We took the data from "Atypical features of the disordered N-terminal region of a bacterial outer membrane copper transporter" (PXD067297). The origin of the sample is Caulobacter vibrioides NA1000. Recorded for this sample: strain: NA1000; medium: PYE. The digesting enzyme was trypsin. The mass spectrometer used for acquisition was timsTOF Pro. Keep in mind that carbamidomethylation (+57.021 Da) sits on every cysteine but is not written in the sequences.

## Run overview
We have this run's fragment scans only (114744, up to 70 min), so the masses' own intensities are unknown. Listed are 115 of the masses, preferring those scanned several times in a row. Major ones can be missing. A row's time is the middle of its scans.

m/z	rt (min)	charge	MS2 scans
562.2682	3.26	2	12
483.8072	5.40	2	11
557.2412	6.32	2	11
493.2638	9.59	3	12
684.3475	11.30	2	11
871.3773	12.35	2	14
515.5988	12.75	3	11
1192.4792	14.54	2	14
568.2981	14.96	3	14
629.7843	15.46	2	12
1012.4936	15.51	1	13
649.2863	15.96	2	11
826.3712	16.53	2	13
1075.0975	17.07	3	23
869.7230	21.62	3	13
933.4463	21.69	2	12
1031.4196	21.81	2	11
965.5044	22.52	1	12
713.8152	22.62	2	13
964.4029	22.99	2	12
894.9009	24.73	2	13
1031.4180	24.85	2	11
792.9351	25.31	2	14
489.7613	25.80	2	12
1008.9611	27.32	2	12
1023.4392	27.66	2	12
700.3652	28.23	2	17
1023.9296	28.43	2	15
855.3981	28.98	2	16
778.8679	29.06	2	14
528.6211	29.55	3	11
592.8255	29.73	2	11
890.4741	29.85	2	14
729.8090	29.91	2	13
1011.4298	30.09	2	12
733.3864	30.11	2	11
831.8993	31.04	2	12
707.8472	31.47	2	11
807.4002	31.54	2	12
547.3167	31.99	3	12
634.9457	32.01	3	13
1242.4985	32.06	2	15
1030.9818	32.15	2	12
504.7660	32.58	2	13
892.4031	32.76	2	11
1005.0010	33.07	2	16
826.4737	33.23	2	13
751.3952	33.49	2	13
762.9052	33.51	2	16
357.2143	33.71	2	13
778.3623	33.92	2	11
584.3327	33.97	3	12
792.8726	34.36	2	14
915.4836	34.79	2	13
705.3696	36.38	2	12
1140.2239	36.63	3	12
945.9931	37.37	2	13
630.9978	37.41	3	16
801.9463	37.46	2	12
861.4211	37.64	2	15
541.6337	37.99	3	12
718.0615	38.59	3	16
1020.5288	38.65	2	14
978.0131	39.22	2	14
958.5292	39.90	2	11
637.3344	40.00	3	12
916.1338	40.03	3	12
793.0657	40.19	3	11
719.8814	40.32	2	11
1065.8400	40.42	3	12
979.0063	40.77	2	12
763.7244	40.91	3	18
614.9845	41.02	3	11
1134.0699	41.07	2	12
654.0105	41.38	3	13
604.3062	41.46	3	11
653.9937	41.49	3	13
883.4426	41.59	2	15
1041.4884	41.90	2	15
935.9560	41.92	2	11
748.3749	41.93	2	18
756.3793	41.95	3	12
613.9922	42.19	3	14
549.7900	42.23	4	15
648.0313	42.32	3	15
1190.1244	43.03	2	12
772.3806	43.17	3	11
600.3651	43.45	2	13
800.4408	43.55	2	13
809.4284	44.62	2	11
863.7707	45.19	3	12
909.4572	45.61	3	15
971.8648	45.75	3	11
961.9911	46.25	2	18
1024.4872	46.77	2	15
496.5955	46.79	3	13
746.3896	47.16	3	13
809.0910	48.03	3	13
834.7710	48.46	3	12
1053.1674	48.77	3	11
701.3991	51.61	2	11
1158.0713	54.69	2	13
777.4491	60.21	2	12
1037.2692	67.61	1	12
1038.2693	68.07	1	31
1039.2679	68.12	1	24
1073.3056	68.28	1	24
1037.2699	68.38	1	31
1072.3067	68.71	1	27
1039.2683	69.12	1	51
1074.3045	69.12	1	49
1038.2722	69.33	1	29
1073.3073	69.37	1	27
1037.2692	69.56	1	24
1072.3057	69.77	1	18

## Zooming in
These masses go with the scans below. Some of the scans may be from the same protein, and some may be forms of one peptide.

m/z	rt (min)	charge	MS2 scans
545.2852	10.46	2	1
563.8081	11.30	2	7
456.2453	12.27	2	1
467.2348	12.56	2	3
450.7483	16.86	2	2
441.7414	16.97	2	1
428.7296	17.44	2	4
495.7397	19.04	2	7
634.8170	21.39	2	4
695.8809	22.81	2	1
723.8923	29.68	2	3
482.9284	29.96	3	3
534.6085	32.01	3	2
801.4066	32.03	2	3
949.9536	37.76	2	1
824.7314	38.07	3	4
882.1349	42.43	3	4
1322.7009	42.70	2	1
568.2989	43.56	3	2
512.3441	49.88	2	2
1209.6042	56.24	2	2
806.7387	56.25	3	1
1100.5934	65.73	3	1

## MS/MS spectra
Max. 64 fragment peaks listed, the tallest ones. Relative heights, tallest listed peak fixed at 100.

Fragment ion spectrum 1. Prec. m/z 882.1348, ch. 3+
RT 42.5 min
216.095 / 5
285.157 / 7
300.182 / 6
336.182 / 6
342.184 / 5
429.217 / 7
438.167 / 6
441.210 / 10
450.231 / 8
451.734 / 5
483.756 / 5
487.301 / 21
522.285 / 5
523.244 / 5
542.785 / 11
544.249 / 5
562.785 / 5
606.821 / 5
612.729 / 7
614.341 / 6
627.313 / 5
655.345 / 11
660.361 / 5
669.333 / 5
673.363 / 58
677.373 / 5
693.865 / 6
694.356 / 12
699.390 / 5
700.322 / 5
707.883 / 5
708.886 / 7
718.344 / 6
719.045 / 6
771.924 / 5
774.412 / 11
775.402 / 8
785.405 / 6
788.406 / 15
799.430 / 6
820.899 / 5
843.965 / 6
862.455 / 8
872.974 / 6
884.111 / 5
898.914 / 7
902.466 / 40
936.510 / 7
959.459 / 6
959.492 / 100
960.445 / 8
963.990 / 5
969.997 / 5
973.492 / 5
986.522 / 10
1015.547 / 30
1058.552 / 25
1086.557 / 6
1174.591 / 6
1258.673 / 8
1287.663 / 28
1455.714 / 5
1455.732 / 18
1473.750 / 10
Peak annotations: 959.492 = y9; 673.363 = y6; 902.466 = y8; 1015.547 = b10; 1287.663 = b13; 1058.552 = y10; 487.301 = y4; 1455.732 = b15-18; 788.406 = b8; 655.345 = y6-18; 774.412 = y7; 1473.750 = b15; 1258.673 = y12; 285.157 = int. QGV; 451.734 = y8^2+; 771.924 = y15^2+; 707.883 = y14^2+; 660.361 = b7
Candidate: ALISSSTQQVSQGVSLVGQTGEALQR
Probability correct: 99%

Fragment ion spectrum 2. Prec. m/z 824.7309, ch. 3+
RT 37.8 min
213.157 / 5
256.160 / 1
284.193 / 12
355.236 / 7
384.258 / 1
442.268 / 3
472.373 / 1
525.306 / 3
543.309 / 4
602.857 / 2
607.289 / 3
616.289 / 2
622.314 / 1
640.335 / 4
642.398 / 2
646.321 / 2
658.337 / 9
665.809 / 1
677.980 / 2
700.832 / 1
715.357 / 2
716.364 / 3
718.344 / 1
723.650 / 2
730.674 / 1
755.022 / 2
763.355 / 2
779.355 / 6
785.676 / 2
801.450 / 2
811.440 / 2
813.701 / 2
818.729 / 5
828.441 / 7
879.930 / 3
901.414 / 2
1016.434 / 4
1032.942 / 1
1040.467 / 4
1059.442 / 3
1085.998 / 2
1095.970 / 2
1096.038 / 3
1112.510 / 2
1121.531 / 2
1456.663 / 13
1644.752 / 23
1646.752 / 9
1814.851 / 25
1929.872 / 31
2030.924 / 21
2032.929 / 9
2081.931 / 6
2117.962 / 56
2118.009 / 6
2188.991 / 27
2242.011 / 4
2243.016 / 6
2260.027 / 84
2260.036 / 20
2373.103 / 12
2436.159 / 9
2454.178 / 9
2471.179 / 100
Peak annotations: 2117.962 = y21; 1929.872 = y19; 2188.991 = y22; 1814.851 = y18; 1644.752 = y16; 2030.924 = y20; 2260.036 = y23; 1456.663 = y14; 284.193 = b3; 2373.103 = y24; 658.337 = b7; 828.441 = b9; 355.236 = b4; 779.355 = y15^2+; 2243.016 = y23-17; 818.729 = precursor-18^3+; 213.157 = b2; 543.309 = b6; 1040.467 = b22-18^2+; 2242.011 = y23-18; 640.335 = b7-18; 525.306 = b6-18; 442.268 = b5; 607.289 = y11^2+; 1085.998 = y22-18^2+; 715.357 = b8; 1121.531 = y23-18^2+; 763.355 = y7
Candidate: VIAASTDGLSTGADEIAHASDDLSR
Probability correct: 99%

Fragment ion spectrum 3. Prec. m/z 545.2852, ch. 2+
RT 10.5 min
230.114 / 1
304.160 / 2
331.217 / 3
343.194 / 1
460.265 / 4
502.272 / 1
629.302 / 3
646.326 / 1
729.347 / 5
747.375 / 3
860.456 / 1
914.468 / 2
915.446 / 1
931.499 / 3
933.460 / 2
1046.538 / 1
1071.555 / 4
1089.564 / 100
Peak annotations: 1089.564 = precursor; 460.265 = y3; 331.217 = y2; 629.302 = y5-17; 931.499 = y8; 747.375 = y6; 914.468 = y8-17; 343.194 = b4; 230.114 = b3; 646.326 = y5; 915.446 = b9; 860.456 = y7
Candidate: SAALTADERR
Probability correct: 99%

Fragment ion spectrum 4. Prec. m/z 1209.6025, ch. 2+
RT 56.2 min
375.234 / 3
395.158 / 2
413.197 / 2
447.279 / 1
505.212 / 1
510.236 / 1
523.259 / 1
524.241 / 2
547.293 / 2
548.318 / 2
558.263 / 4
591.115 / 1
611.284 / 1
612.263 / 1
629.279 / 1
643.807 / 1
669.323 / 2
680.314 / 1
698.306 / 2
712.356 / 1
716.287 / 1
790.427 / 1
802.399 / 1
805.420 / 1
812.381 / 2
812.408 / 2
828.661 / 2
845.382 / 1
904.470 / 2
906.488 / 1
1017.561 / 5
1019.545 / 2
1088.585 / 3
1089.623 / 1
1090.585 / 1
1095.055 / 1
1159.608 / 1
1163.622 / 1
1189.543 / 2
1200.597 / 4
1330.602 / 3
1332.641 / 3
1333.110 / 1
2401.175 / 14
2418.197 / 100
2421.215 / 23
Peak annotations: 2418.197 = precursor; 1017.561 = y9; 1200.597 = precursor-18^2+; 375.234 = y3; 1088.585 = y10; 1330.602 = b13; 904.470 = y8; 812.381 = b8-17; 698.306 = b7-18; 629.279 = b6; 611.284 = b6-18; 1159.608 = y11; 612.263 = b6-17
Candidate: TEQQAASLEETAAALDELTATVR
Probability correct: 60%

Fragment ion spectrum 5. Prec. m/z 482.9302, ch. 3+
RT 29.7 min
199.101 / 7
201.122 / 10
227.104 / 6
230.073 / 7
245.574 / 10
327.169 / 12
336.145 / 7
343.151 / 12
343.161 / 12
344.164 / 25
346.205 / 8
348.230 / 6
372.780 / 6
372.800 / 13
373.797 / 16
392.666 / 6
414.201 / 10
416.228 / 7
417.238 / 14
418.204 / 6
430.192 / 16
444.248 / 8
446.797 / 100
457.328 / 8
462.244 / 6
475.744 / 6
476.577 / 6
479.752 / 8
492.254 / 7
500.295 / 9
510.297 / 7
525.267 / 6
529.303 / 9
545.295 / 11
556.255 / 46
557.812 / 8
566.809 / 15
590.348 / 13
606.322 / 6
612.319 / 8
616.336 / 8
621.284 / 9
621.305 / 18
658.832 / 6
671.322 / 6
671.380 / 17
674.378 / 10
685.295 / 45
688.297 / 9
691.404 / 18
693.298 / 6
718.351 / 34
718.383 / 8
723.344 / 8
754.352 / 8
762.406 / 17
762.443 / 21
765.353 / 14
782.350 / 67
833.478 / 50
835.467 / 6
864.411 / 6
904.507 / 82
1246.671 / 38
Peak annotations: 904.507 = y9; 833.478 = y8; 1246.671 = y12; 762.443 = y7; 691.404 = y6; 671.380 = y13-18^2+; 430.192 = b4; 566.809 = y11^2+; 417.238 = y8^2+; 590.348 = y5; 343.161 = int. IND; 201.122 = b2; 674.378 = y6-17; 500.295 = y10-18^2+; 346.205 = y6^2+; 557.812 = y11-18^2+; 444.248 = y9-17^2+; 416.228 = y12^3+; 525.267 = b5-18
Candidate: SINDIAAATDKLSK
Probability correct: 99%

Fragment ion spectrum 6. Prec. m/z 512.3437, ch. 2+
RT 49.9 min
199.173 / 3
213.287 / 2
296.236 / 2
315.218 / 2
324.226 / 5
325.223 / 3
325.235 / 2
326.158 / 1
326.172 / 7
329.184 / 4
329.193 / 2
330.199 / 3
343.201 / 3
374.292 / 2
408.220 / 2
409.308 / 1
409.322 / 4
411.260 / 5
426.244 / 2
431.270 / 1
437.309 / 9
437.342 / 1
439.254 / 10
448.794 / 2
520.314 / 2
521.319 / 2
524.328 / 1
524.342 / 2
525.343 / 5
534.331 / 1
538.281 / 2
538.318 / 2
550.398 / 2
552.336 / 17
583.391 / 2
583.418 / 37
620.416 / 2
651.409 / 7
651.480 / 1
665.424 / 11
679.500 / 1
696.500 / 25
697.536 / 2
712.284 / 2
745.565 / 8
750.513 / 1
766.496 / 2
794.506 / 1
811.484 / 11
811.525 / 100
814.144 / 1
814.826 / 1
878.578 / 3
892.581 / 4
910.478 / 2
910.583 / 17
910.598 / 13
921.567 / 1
Peak annotations: 811.525 = y7; 583.418 = y5; 696.500 = y6; 910.598 = y8; 439.254 = int. DLPL; 437.309 = int. LPLI; 326.172 = int. DLP; 651.409 = b6; 324.226 = int. LPL; 892.581 = y8-18; 520.314 = b5-18; 538.318 = b5; 794.506 = y7-17
Candidate: LVDLPLIIK
Probability correct: 99%

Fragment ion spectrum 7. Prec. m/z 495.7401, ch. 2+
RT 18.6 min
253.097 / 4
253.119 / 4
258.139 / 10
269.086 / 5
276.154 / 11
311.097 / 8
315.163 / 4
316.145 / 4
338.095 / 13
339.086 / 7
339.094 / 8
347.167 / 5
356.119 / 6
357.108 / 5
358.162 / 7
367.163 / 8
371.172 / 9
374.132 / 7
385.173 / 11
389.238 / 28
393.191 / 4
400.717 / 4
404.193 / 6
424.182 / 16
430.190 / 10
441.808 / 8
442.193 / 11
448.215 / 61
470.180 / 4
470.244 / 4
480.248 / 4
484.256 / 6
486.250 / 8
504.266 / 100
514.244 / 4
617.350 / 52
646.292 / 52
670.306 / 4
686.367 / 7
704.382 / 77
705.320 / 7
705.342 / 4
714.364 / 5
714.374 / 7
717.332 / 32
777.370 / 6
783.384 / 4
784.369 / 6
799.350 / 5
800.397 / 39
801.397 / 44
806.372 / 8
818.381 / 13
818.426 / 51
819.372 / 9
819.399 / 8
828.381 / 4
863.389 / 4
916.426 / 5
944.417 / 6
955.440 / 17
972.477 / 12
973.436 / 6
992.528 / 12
Peak annotations: 504.266 = y4; 704.382 = y6; 617.350 = y5; 818.426 = y7; 801.397 = y7-17; 389.238 = y3; 276.154 = y2; 430.190 = int. DNSI; 486.250 = y4-18; 374.132 = b4; 686.367 = y6-18; 358.162 = int. DLE; 356.119 = b4-18; 916.426 = y8-17; 357.108 = b4-17; 269.086 = b3-18
Candidate: GDNSIDLEK
Probability correct: 99%

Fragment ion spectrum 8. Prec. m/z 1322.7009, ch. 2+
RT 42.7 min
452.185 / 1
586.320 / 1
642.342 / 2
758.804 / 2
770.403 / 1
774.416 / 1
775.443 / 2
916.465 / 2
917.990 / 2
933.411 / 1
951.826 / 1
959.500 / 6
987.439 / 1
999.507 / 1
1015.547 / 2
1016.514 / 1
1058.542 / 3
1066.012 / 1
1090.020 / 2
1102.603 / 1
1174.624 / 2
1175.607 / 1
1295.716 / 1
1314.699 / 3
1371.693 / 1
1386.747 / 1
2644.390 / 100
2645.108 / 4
The same neutral mass as scan 1, at another charge and at about the same time. Recurring here: that scan's b10, y7, y9 and y10.
Peak annotations: 2644.390 = precursor; 959.500 = y9; 1058.542 = y10; 916.465 = b9; 1015.547 = b10; 642.342 = b7-18; 770.403 = b8-18; 1386.747 = b14; 774.416 = y7
Candidate: ALISSSTQQVSQGVSLVGQTGEALQR
Probability correct: 60%

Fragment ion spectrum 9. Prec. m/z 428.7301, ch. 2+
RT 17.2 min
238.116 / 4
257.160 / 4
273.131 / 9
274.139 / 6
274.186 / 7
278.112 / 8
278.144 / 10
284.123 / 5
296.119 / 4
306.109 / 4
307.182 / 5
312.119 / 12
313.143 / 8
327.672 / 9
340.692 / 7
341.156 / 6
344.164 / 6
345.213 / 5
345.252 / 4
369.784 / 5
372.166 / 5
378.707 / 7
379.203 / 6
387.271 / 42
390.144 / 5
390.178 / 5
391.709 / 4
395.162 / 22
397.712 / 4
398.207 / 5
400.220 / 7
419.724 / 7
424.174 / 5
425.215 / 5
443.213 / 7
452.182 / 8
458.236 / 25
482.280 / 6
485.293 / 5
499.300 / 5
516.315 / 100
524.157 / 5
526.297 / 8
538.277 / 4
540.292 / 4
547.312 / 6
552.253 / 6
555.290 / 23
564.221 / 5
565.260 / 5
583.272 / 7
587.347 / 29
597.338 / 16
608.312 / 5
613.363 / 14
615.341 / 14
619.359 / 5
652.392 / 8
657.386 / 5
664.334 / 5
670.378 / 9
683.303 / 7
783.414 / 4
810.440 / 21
Peak annotations: 516.315 = y4; 387.271 = y3; 587.347 = y5; 670.378 = y6; 452.182 = b5-18; 419.724 = precursor-18^2+; 274.186 = y2; 400.220 = y7^2+; 583.272 = b6; 565.260 = b6-18; 284.123 = int. ET(-h2o)A; 664.334 = b7-18; 391.709 = y7-17^2+; 257.160 = y2-17
Candidate: GET(-h2o)AELVR
Probability correct: 75%
Close rivals: GE(-h2o)TAELVR, probability 15%
These differ only in where the modification sits.

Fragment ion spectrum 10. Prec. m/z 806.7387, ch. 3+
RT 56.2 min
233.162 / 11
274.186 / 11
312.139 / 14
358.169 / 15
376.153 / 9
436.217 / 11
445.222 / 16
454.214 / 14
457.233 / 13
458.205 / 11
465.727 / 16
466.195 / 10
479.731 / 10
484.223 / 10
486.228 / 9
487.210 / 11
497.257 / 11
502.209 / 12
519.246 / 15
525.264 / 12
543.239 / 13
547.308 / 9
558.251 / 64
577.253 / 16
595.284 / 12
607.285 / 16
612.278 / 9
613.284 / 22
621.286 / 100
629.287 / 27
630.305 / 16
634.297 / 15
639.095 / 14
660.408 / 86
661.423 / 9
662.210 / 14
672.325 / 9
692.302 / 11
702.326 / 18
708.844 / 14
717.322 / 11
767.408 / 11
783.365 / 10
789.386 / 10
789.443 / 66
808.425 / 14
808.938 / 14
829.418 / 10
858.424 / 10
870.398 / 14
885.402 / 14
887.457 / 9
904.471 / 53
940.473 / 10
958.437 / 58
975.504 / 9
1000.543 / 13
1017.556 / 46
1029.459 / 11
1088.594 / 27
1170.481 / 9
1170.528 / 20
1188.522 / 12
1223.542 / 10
Peak annotations: 660.408 = y6; 789.443 = y7; 558.251 = b5; 958.437 = b9; 904.471 = y8; 1017.556 = y9; 1088.594 = y10; 629.287 = b6; 1170.528 = b11-18; 358.169 = int. QAAS; 1188.522 = b11; 274.186 = y2; 487.210 = b4
Candidate: TEQQAASLEETAAALDELTATVR
Probability correct: 99%

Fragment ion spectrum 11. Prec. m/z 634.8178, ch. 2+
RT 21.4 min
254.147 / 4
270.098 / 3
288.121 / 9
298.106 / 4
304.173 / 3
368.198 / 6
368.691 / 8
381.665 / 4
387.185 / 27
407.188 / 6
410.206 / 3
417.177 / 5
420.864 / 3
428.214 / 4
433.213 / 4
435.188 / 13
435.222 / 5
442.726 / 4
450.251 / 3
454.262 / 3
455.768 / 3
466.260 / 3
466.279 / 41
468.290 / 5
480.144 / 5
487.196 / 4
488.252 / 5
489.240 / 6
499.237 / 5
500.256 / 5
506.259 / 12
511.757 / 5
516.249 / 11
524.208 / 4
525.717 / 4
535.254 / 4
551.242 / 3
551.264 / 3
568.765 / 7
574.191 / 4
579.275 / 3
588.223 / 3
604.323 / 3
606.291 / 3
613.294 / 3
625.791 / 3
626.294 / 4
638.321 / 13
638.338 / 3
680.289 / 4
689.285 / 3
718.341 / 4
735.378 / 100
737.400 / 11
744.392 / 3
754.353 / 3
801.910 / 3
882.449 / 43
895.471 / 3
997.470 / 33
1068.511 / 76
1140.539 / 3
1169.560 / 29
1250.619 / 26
Peak annotations: 735.378 = y6; 1068.511 = y9; 882.449 = y7; 466.279 = y3; 997.470 = y8; 1169.560 = y10; 387.185 = b4; 435.188 = int. TADF; 638.321 = y5; 516.249 = b5-18; 288.121 = int. TAD; 368.198 = y6^2+; 417.177 = int. DFPG; 499.237 = y8^2+; 433.213 = y7-17^2+; 254.147 = b3-18; 626.294 = precursor-17^2+; 718.341 = y6-17; 613.294 = b6-18
Candidate: VTADFPGDYRK
Probability correct: 99%

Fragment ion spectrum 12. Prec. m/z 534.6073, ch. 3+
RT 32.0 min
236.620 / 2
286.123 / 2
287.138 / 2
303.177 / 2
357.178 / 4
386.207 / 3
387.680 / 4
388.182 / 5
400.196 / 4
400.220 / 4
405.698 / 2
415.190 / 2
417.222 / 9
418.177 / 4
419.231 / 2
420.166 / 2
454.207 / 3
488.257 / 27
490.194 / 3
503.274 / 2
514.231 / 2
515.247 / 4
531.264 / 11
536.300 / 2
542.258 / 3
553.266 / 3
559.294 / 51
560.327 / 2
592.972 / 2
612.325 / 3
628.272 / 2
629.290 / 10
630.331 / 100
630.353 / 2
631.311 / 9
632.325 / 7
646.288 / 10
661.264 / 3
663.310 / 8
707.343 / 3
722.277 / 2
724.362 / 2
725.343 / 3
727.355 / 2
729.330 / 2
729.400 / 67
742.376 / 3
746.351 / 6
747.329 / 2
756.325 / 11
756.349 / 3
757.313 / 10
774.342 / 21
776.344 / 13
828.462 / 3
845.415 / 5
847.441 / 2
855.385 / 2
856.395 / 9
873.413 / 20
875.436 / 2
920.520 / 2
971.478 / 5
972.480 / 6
Peak annotations: 630.331 = y6; 729.400 = y7; 559.294 = y5; 488.257 = y4; 774.342 = b7; 873.413 = b8; 531.264 = b5; 756.325 = b7-18; 646.288 = b6; 757.313 = b7-17; 856.395 = b8-17; 417.222 = y3; 746.351 = a7; 972.480 = b9; 845.415 = a8; 418.177 = b4; 400.220 = int. TGQL; 357.178 = int. QLD; 400.196 = y3-17; 828.462 = y8; 514.231 = b5-17; 628.272 = b6-18; 303.177 = y2
Candidate: MTGQLDQVVAAANQR
Probability correct: 99%

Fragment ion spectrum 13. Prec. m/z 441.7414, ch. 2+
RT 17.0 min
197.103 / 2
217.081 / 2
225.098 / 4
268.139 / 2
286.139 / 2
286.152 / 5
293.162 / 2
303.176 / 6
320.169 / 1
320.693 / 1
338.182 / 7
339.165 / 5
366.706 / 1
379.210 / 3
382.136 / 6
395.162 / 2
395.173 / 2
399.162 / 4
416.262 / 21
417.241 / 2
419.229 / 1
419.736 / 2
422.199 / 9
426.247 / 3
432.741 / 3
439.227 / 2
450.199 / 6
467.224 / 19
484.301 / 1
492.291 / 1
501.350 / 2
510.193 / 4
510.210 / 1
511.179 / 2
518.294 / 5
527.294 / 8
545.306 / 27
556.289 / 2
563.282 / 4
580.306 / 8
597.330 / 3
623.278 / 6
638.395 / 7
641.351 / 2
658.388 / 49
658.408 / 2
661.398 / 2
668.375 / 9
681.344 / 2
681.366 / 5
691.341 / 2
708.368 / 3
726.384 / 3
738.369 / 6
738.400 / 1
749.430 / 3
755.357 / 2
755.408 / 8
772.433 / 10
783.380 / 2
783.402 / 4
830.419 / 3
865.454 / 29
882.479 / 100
Peak annotations: nothing assigned
Candidate: unassigned

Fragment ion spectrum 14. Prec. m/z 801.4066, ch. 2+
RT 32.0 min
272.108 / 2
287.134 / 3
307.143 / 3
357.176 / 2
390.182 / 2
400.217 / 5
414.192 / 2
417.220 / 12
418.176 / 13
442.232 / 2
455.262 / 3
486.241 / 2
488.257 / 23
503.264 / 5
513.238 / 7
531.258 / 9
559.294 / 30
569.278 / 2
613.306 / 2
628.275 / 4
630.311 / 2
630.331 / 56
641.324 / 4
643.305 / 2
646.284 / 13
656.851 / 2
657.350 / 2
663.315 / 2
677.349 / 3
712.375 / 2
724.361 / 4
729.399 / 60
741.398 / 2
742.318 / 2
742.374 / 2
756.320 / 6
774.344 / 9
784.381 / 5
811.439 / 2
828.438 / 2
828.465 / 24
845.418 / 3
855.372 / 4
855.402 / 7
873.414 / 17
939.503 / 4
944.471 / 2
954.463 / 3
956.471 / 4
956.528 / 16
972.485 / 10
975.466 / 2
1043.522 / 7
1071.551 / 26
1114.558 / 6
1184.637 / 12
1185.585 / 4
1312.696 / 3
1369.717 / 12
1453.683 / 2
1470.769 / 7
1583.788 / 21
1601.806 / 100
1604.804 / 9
The same neutral mass as scan 12, in a different charge state and at about the same time. Recurring here: that scan's b8, b9, y3, y4, y5, y6, y7 and y8.
Peak annotations: 1601.806 = precursor; 729.399 = y7; 630.331 = y6; 559.294 = y5; 1071.551 = y10; 828.465 = y8; 488.257 = y4; 873.414 = b8; 956.528 = y9; 418.176 = b4; 646.284 = b6; 1369.717 = y13; 1184.637 = y11; 417.220 = y3; 972.485 = b9; 774.344 = b7; 531.258 = b5; 1470.769 = y14; 855.402 = b8-18; 1043.522 = b10; 1114.558 = b11; 503.264 = a5; 400.217 = int. TGQL; 628.275 = b6-18; 939.503 = y9-17; 1185.585 = b12; 954.463 = b9-18; 1312.696 = y12; 287.134 = int. TGQ; 845.418 = a8; 712.375 = y7-17; 390.182 = a4; 811.439 = y8-17; 657.350 = y12^2+ 13C; 357.176 = int. QLD; 442.232 = int. DQVV; 272.108 = b3-18; 613.306 = y6-17; 656.851 = y12^2+
Candidate: MTGQLDQVVAAANQR
Probability correct: 99%

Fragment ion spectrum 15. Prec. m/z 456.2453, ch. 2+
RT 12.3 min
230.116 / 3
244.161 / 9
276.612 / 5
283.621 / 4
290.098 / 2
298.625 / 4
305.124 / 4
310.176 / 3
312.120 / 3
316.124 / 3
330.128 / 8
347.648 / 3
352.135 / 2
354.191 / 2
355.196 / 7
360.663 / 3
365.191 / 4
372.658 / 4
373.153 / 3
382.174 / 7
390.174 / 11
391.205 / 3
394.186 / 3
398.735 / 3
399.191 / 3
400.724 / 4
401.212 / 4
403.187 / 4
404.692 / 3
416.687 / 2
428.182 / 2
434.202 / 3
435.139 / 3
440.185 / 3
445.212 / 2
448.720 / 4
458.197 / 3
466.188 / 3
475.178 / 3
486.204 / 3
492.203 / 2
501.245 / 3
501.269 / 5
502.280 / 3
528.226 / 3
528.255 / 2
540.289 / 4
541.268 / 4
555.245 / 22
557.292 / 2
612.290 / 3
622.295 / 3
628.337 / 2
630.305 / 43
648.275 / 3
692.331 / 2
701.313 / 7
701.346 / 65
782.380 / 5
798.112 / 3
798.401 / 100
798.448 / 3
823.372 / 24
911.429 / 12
Peak annotations: 798.401 = y7; 701.346 = y6; 630.305 = y5; 244.161 = y2; 330.128 = int. AEE; 355.196 = y3-17; 501.269 = y4; 312.120 = int. AEE-18; 612.290 = y5-18
Candidate: LPAEEQPK
Probability correct: 99%

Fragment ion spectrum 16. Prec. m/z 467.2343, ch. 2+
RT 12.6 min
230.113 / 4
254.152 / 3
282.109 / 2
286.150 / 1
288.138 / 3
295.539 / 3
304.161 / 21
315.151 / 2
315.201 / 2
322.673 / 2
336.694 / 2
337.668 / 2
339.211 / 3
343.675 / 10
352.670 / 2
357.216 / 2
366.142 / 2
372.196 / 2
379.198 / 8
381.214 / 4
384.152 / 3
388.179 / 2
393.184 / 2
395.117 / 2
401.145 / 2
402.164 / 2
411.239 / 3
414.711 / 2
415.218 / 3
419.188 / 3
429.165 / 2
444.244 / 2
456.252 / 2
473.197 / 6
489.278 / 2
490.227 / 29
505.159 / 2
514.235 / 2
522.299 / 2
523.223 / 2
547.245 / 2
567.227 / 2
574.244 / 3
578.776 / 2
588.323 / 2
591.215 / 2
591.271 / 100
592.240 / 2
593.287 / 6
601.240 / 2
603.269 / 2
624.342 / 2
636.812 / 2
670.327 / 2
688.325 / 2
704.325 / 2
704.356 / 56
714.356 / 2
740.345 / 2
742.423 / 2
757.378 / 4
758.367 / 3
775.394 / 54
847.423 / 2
Compared with scan 3, the neutral mass is about 156.10 Da lighter. The peaks in common include scan 3's b3. Shifted by that mass: scan 3's y3 to 304.161 (y2 here), y5 to 490.227 (y4 here), y6 to 591.271 (y5 here), y7 to 704.356 (y6 here), y8 to 775.394 (y7 here).
Peak annotations: 591.271 = y5; 704.356 = y6; 775.394 = y7; 490.227 = y4; 304.161 = y2; 343.675 = y6-18^2+; 379.198 = y7-18^2+; 473.197 = y4-17; 757.378 = y7-18; 230.113 = b3; 419.188 = y3; 758.367 = y7-17; 574.244 = y5-17; 414.711 = y8-18^2+; 402.164 = y3-17; 444.244 = b5; 286.150 = y2-18
Candidate: SAALTADER
Probability correct: 99%

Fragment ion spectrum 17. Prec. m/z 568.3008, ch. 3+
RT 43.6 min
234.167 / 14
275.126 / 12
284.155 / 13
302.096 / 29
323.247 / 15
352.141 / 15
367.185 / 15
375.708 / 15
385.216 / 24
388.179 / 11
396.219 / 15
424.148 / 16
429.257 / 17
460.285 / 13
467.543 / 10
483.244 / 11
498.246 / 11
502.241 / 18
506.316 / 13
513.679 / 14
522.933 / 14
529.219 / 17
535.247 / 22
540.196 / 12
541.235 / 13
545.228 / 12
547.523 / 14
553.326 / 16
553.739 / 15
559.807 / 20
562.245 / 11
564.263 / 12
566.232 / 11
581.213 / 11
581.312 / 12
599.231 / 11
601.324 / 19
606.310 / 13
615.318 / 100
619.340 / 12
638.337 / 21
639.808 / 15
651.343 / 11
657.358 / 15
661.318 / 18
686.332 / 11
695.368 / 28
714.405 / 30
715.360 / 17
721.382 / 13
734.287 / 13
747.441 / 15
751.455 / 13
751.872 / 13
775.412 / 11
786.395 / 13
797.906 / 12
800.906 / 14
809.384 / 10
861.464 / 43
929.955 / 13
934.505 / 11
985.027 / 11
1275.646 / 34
Peak annotations: 615.318 = y5; 861.464 = y7; 1275.646 = y11; 714.405 = y6; 302.096 = int. N(deam)GE; 385.216 = y3; 786.395 = y14-18^2+; 498.246 = y4-18
Candidate: ISNIN(deam)GELFVVMTHK
Probability correct: 55%

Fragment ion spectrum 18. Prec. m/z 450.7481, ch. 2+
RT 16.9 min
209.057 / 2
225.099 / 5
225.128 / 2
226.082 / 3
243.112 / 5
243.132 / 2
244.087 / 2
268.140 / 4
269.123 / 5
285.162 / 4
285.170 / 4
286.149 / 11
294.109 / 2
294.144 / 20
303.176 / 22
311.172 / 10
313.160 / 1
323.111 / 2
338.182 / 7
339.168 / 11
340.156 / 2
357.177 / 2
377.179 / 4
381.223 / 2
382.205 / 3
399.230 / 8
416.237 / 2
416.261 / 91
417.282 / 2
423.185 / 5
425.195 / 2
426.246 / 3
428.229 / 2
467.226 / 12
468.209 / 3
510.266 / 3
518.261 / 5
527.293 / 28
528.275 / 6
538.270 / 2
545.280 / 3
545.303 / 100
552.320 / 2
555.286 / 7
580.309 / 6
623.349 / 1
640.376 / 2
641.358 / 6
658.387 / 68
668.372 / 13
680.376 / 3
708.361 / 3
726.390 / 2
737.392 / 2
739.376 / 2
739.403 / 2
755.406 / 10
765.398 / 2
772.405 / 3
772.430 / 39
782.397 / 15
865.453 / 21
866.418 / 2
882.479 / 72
Peak annotations: 545.303 = y4; 416.261 = y3; 658.387 = y5; 772.430 = y6; 527.293 = y4-18; 303.176 = y2; 467.226 = b4-18; 339.168 = b3-17; 286.149 = y2-17; 755.406 = y6-17; 399.230 = y3-17; 338.182 = b3-18; 641.358 = y5-17; 580.309 = b5-18; 528.275 = y4-17; 225.099 = b2-18; 468.209 = b4-17; 226.082 = b2-17; 708.361 = b6-18; 243.132 = int. LE; 640.376 = y5-18; 357.177 = int. NLE
Candidate: QNLEIQR
Probability correct: 99%

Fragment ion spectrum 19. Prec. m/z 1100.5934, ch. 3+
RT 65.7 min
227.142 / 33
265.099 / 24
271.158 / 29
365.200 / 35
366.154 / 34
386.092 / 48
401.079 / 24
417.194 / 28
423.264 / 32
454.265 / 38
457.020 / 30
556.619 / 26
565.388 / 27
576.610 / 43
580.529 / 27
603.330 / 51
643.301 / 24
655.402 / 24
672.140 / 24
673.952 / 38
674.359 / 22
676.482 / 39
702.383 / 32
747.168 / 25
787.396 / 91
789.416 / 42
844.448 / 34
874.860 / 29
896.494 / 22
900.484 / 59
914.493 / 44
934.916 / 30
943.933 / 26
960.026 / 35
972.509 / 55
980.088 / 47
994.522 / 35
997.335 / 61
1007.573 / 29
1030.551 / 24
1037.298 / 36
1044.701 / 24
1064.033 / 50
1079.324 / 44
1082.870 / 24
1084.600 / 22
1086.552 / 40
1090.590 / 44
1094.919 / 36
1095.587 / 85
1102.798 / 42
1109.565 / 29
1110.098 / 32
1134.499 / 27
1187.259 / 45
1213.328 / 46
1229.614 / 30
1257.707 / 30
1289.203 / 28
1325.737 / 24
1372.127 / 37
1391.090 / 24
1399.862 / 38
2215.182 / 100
Peak annotations: 2215.182 = b21; 787.396 = y8; 900.484 = y9; 914.493 = b9; 844.448 = y16^2+; 896.494 = b9-18; 1084.600 = y11
Candidate: SSGQISQIIGVIDEIAFQTNLLALNAGVEAAR via the M+1 peak
Probability correct: 30%

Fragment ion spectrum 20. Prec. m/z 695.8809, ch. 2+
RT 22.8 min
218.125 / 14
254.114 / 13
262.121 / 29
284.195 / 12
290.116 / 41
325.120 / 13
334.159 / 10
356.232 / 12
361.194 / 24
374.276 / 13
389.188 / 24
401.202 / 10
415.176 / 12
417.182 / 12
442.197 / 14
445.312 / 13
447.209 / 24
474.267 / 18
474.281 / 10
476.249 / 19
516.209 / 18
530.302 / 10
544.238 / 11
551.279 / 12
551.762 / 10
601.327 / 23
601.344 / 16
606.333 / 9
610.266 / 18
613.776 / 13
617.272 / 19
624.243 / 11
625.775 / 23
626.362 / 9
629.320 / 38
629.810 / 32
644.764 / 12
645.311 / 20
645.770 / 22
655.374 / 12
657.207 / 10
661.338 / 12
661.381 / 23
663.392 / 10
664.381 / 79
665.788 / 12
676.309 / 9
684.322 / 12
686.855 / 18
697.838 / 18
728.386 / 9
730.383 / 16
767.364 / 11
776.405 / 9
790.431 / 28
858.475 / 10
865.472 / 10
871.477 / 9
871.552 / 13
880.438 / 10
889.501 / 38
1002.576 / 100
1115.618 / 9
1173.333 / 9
Peak annotations: 1002.576 = y9; 290.116 = b3; 889.501 = y8; 262.121 = a3; 790.431 = y7; 389.188 = b4; 661.381 = y6; 601.344 = b6; 730.383 = b7; 445.312 = y4; 374.276 = y3; 284.195 = int. AVL; 871.477 = y8-18
Candidate: M(ox)AAVLVETDAVKK
Probability correct: 99%

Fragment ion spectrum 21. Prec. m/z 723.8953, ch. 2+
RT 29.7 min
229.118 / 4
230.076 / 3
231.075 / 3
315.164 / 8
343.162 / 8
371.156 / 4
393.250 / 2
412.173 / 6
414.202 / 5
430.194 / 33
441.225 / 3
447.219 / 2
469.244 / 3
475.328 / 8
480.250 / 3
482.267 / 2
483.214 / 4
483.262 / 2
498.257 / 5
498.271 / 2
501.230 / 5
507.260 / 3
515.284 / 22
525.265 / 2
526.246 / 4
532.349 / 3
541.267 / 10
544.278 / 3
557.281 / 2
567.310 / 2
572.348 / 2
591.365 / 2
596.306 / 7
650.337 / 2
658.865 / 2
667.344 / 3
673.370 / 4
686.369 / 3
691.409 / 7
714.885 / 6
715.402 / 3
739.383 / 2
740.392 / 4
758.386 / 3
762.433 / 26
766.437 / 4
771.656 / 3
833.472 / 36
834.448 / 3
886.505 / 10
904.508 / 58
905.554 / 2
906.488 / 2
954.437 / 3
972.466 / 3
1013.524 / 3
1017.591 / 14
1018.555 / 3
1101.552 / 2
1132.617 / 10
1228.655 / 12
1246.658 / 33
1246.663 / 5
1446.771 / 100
The same neutral mass as scan 5, in a different charge state and at about the same time. The peaks in common include scan 5's b4, y6, y7, y8, y9 and y12.
Peak annotations: 1446.771 = precursor; 904.508 = y9; 833.472 = y8; 430.194 = b4; 762.433 = y7; 1017.591 = y10; 1228.655 = y12-18; 886.505 = y9-18; 1132.617 = y11; 475.328 = y4; 315.164 = b3; 343.162 = int. IND; 691.409 = y6; 596.306 = b6-18; 714.885 = precursor-18^2+; 1246.663 = y12; 229.118 = int. DI; 526.246 = b5-17; 954.437 = b10-18; 230.076 = int. ND; 972.466 = b10; 667.344 = b7-18; 572.348 = y5-18; 525.265 = b5-18
Candidate: SINDIAAATDKLSK
Probability correct: 99%

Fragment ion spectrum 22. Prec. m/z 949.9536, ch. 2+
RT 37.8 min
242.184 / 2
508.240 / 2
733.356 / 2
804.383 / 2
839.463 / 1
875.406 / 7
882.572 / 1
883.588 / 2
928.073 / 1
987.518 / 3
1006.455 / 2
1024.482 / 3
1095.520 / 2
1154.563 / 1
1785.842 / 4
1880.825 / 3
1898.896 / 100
Peak annotations: 1898.896 = precursor; 1785.842 = y16; 1024.482 = y9; 1095.520 = y10; 242.184 = b2; 804.383 = b7; 733.356 = b6; 508.240 = y4; 1006.455 = b9
Candidate: LKDDFNAAMGSLQETMK
Probability correct: 90%

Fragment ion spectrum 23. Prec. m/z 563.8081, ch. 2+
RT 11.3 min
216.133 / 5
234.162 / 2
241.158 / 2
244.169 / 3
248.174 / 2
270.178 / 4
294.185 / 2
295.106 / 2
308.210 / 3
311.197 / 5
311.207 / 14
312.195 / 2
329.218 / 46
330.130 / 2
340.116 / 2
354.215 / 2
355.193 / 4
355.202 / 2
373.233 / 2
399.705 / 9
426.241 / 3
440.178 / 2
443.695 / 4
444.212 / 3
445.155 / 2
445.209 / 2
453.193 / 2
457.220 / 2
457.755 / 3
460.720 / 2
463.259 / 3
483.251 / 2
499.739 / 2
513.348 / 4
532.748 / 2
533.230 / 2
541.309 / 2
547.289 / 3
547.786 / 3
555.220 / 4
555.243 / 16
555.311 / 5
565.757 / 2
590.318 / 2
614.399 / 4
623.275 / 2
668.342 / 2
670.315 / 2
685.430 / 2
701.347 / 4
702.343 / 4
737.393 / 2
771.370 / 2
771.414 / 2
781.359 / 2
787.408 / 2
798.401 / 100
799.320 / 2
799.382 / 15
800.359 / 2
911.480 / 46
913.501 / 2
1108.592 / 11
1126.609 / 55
Against scan 15, this peptide measures about 215.13 Da heavier. Shared peaks include that scan's y2, y6 and y7.
Peak annotations: 798.401 = y7; 1126.609 = precursor; 911.480 = y8; 329.218 = b3; 555.243 = int. PAEEQ; 311.207 = b3-18; 399.705 = y7^2+; 216.133 = b2; 355.193 = y3-17; 701.347 = y6; 244.169 = y2; 354.215 = y3-18; 483.251 = y4-18; 737.393 = b7-18; 312.195 = b3-17; 330.130 = int. AEE; 781.359 = y7-17
Candidate: SKLPAEEQPK
Probability correct: 90%

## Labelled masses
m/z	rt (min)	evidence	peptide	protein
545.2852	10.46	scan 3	SAALTADERR	mcpA
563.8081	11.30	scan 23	SKLPAEEQPK	mcpA
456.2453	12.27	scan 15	LPAEEQPK	mcpA
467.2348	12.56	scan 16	SAALTADER	mcpA
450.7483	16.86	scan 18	QNLEIQR	mcpA
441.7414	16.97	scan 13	not assigned	-
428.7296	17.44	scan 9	GET(-h2o)AELVR (site uncertain)	mcpA
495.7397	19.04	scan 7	GDNSIDLEK	mcpA
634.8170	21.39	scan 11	VTADFPGDYRK	mcpA
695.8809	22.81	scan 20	M(ox)AAVLVETDAVKK	mcpA
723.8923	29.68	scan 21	SINDIAAATDKLSK	mcpA
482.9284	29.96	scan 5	SINDIAAATDKLSK	mcpA
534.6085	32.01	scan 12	MTGQLDQVVAAANQR	mcpA
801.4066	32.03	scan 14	MTGQLDQVVAAANQR	mcpA
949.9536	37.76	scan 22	LKDDFNAAMGSLQETMK	mcpA
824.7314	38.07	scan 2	VIAASTDGLSTGADEIAHASDDLSR	mcpA
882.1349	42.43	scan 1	ALISSSTQQVSQGVSLVGQTGEALQR	mcpA
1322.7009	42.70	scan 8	ALISSSTQQVSQGVSLVGQTGEALQR (uncertain)	mcpA, if the peptide is right
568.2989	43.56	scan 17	ISNIN(deam)GELFVVMTHK (uncertain)	mcpA, if the peptide is right
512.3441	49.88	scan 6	LVDLPLIIK	mcpA
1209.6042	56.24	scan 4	TEQQAASLEETAAALDELTATVR (uncertain)	mcpA, if the peptide is right
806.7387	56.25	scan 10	TEQQAASLEETAAALDELTATVR	mcpA
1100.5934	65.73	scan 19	SSGQISQIIGVIDEIAFQTNLLALNAGVEAAR via the M+1 peak (only a guess)	mcpA, if the peptide is right

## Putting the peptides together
- Scans 1, 2, 3, 5, 6, 7, 9, 10, 11, 12, 14, 15, 16, 18, 20, 21, 22 and 23: 16 peptides of Chemoreceptor McpA (mcpA, Q00986). These scans cover residues 6-14, 54-60, 92-104, 111-120, 163-177, 221-243, 277-286, 322-374, 376-398, 500-525 and 584-591 of its 657 residues. Scans 4, 8, 17 and 19 may belong here too.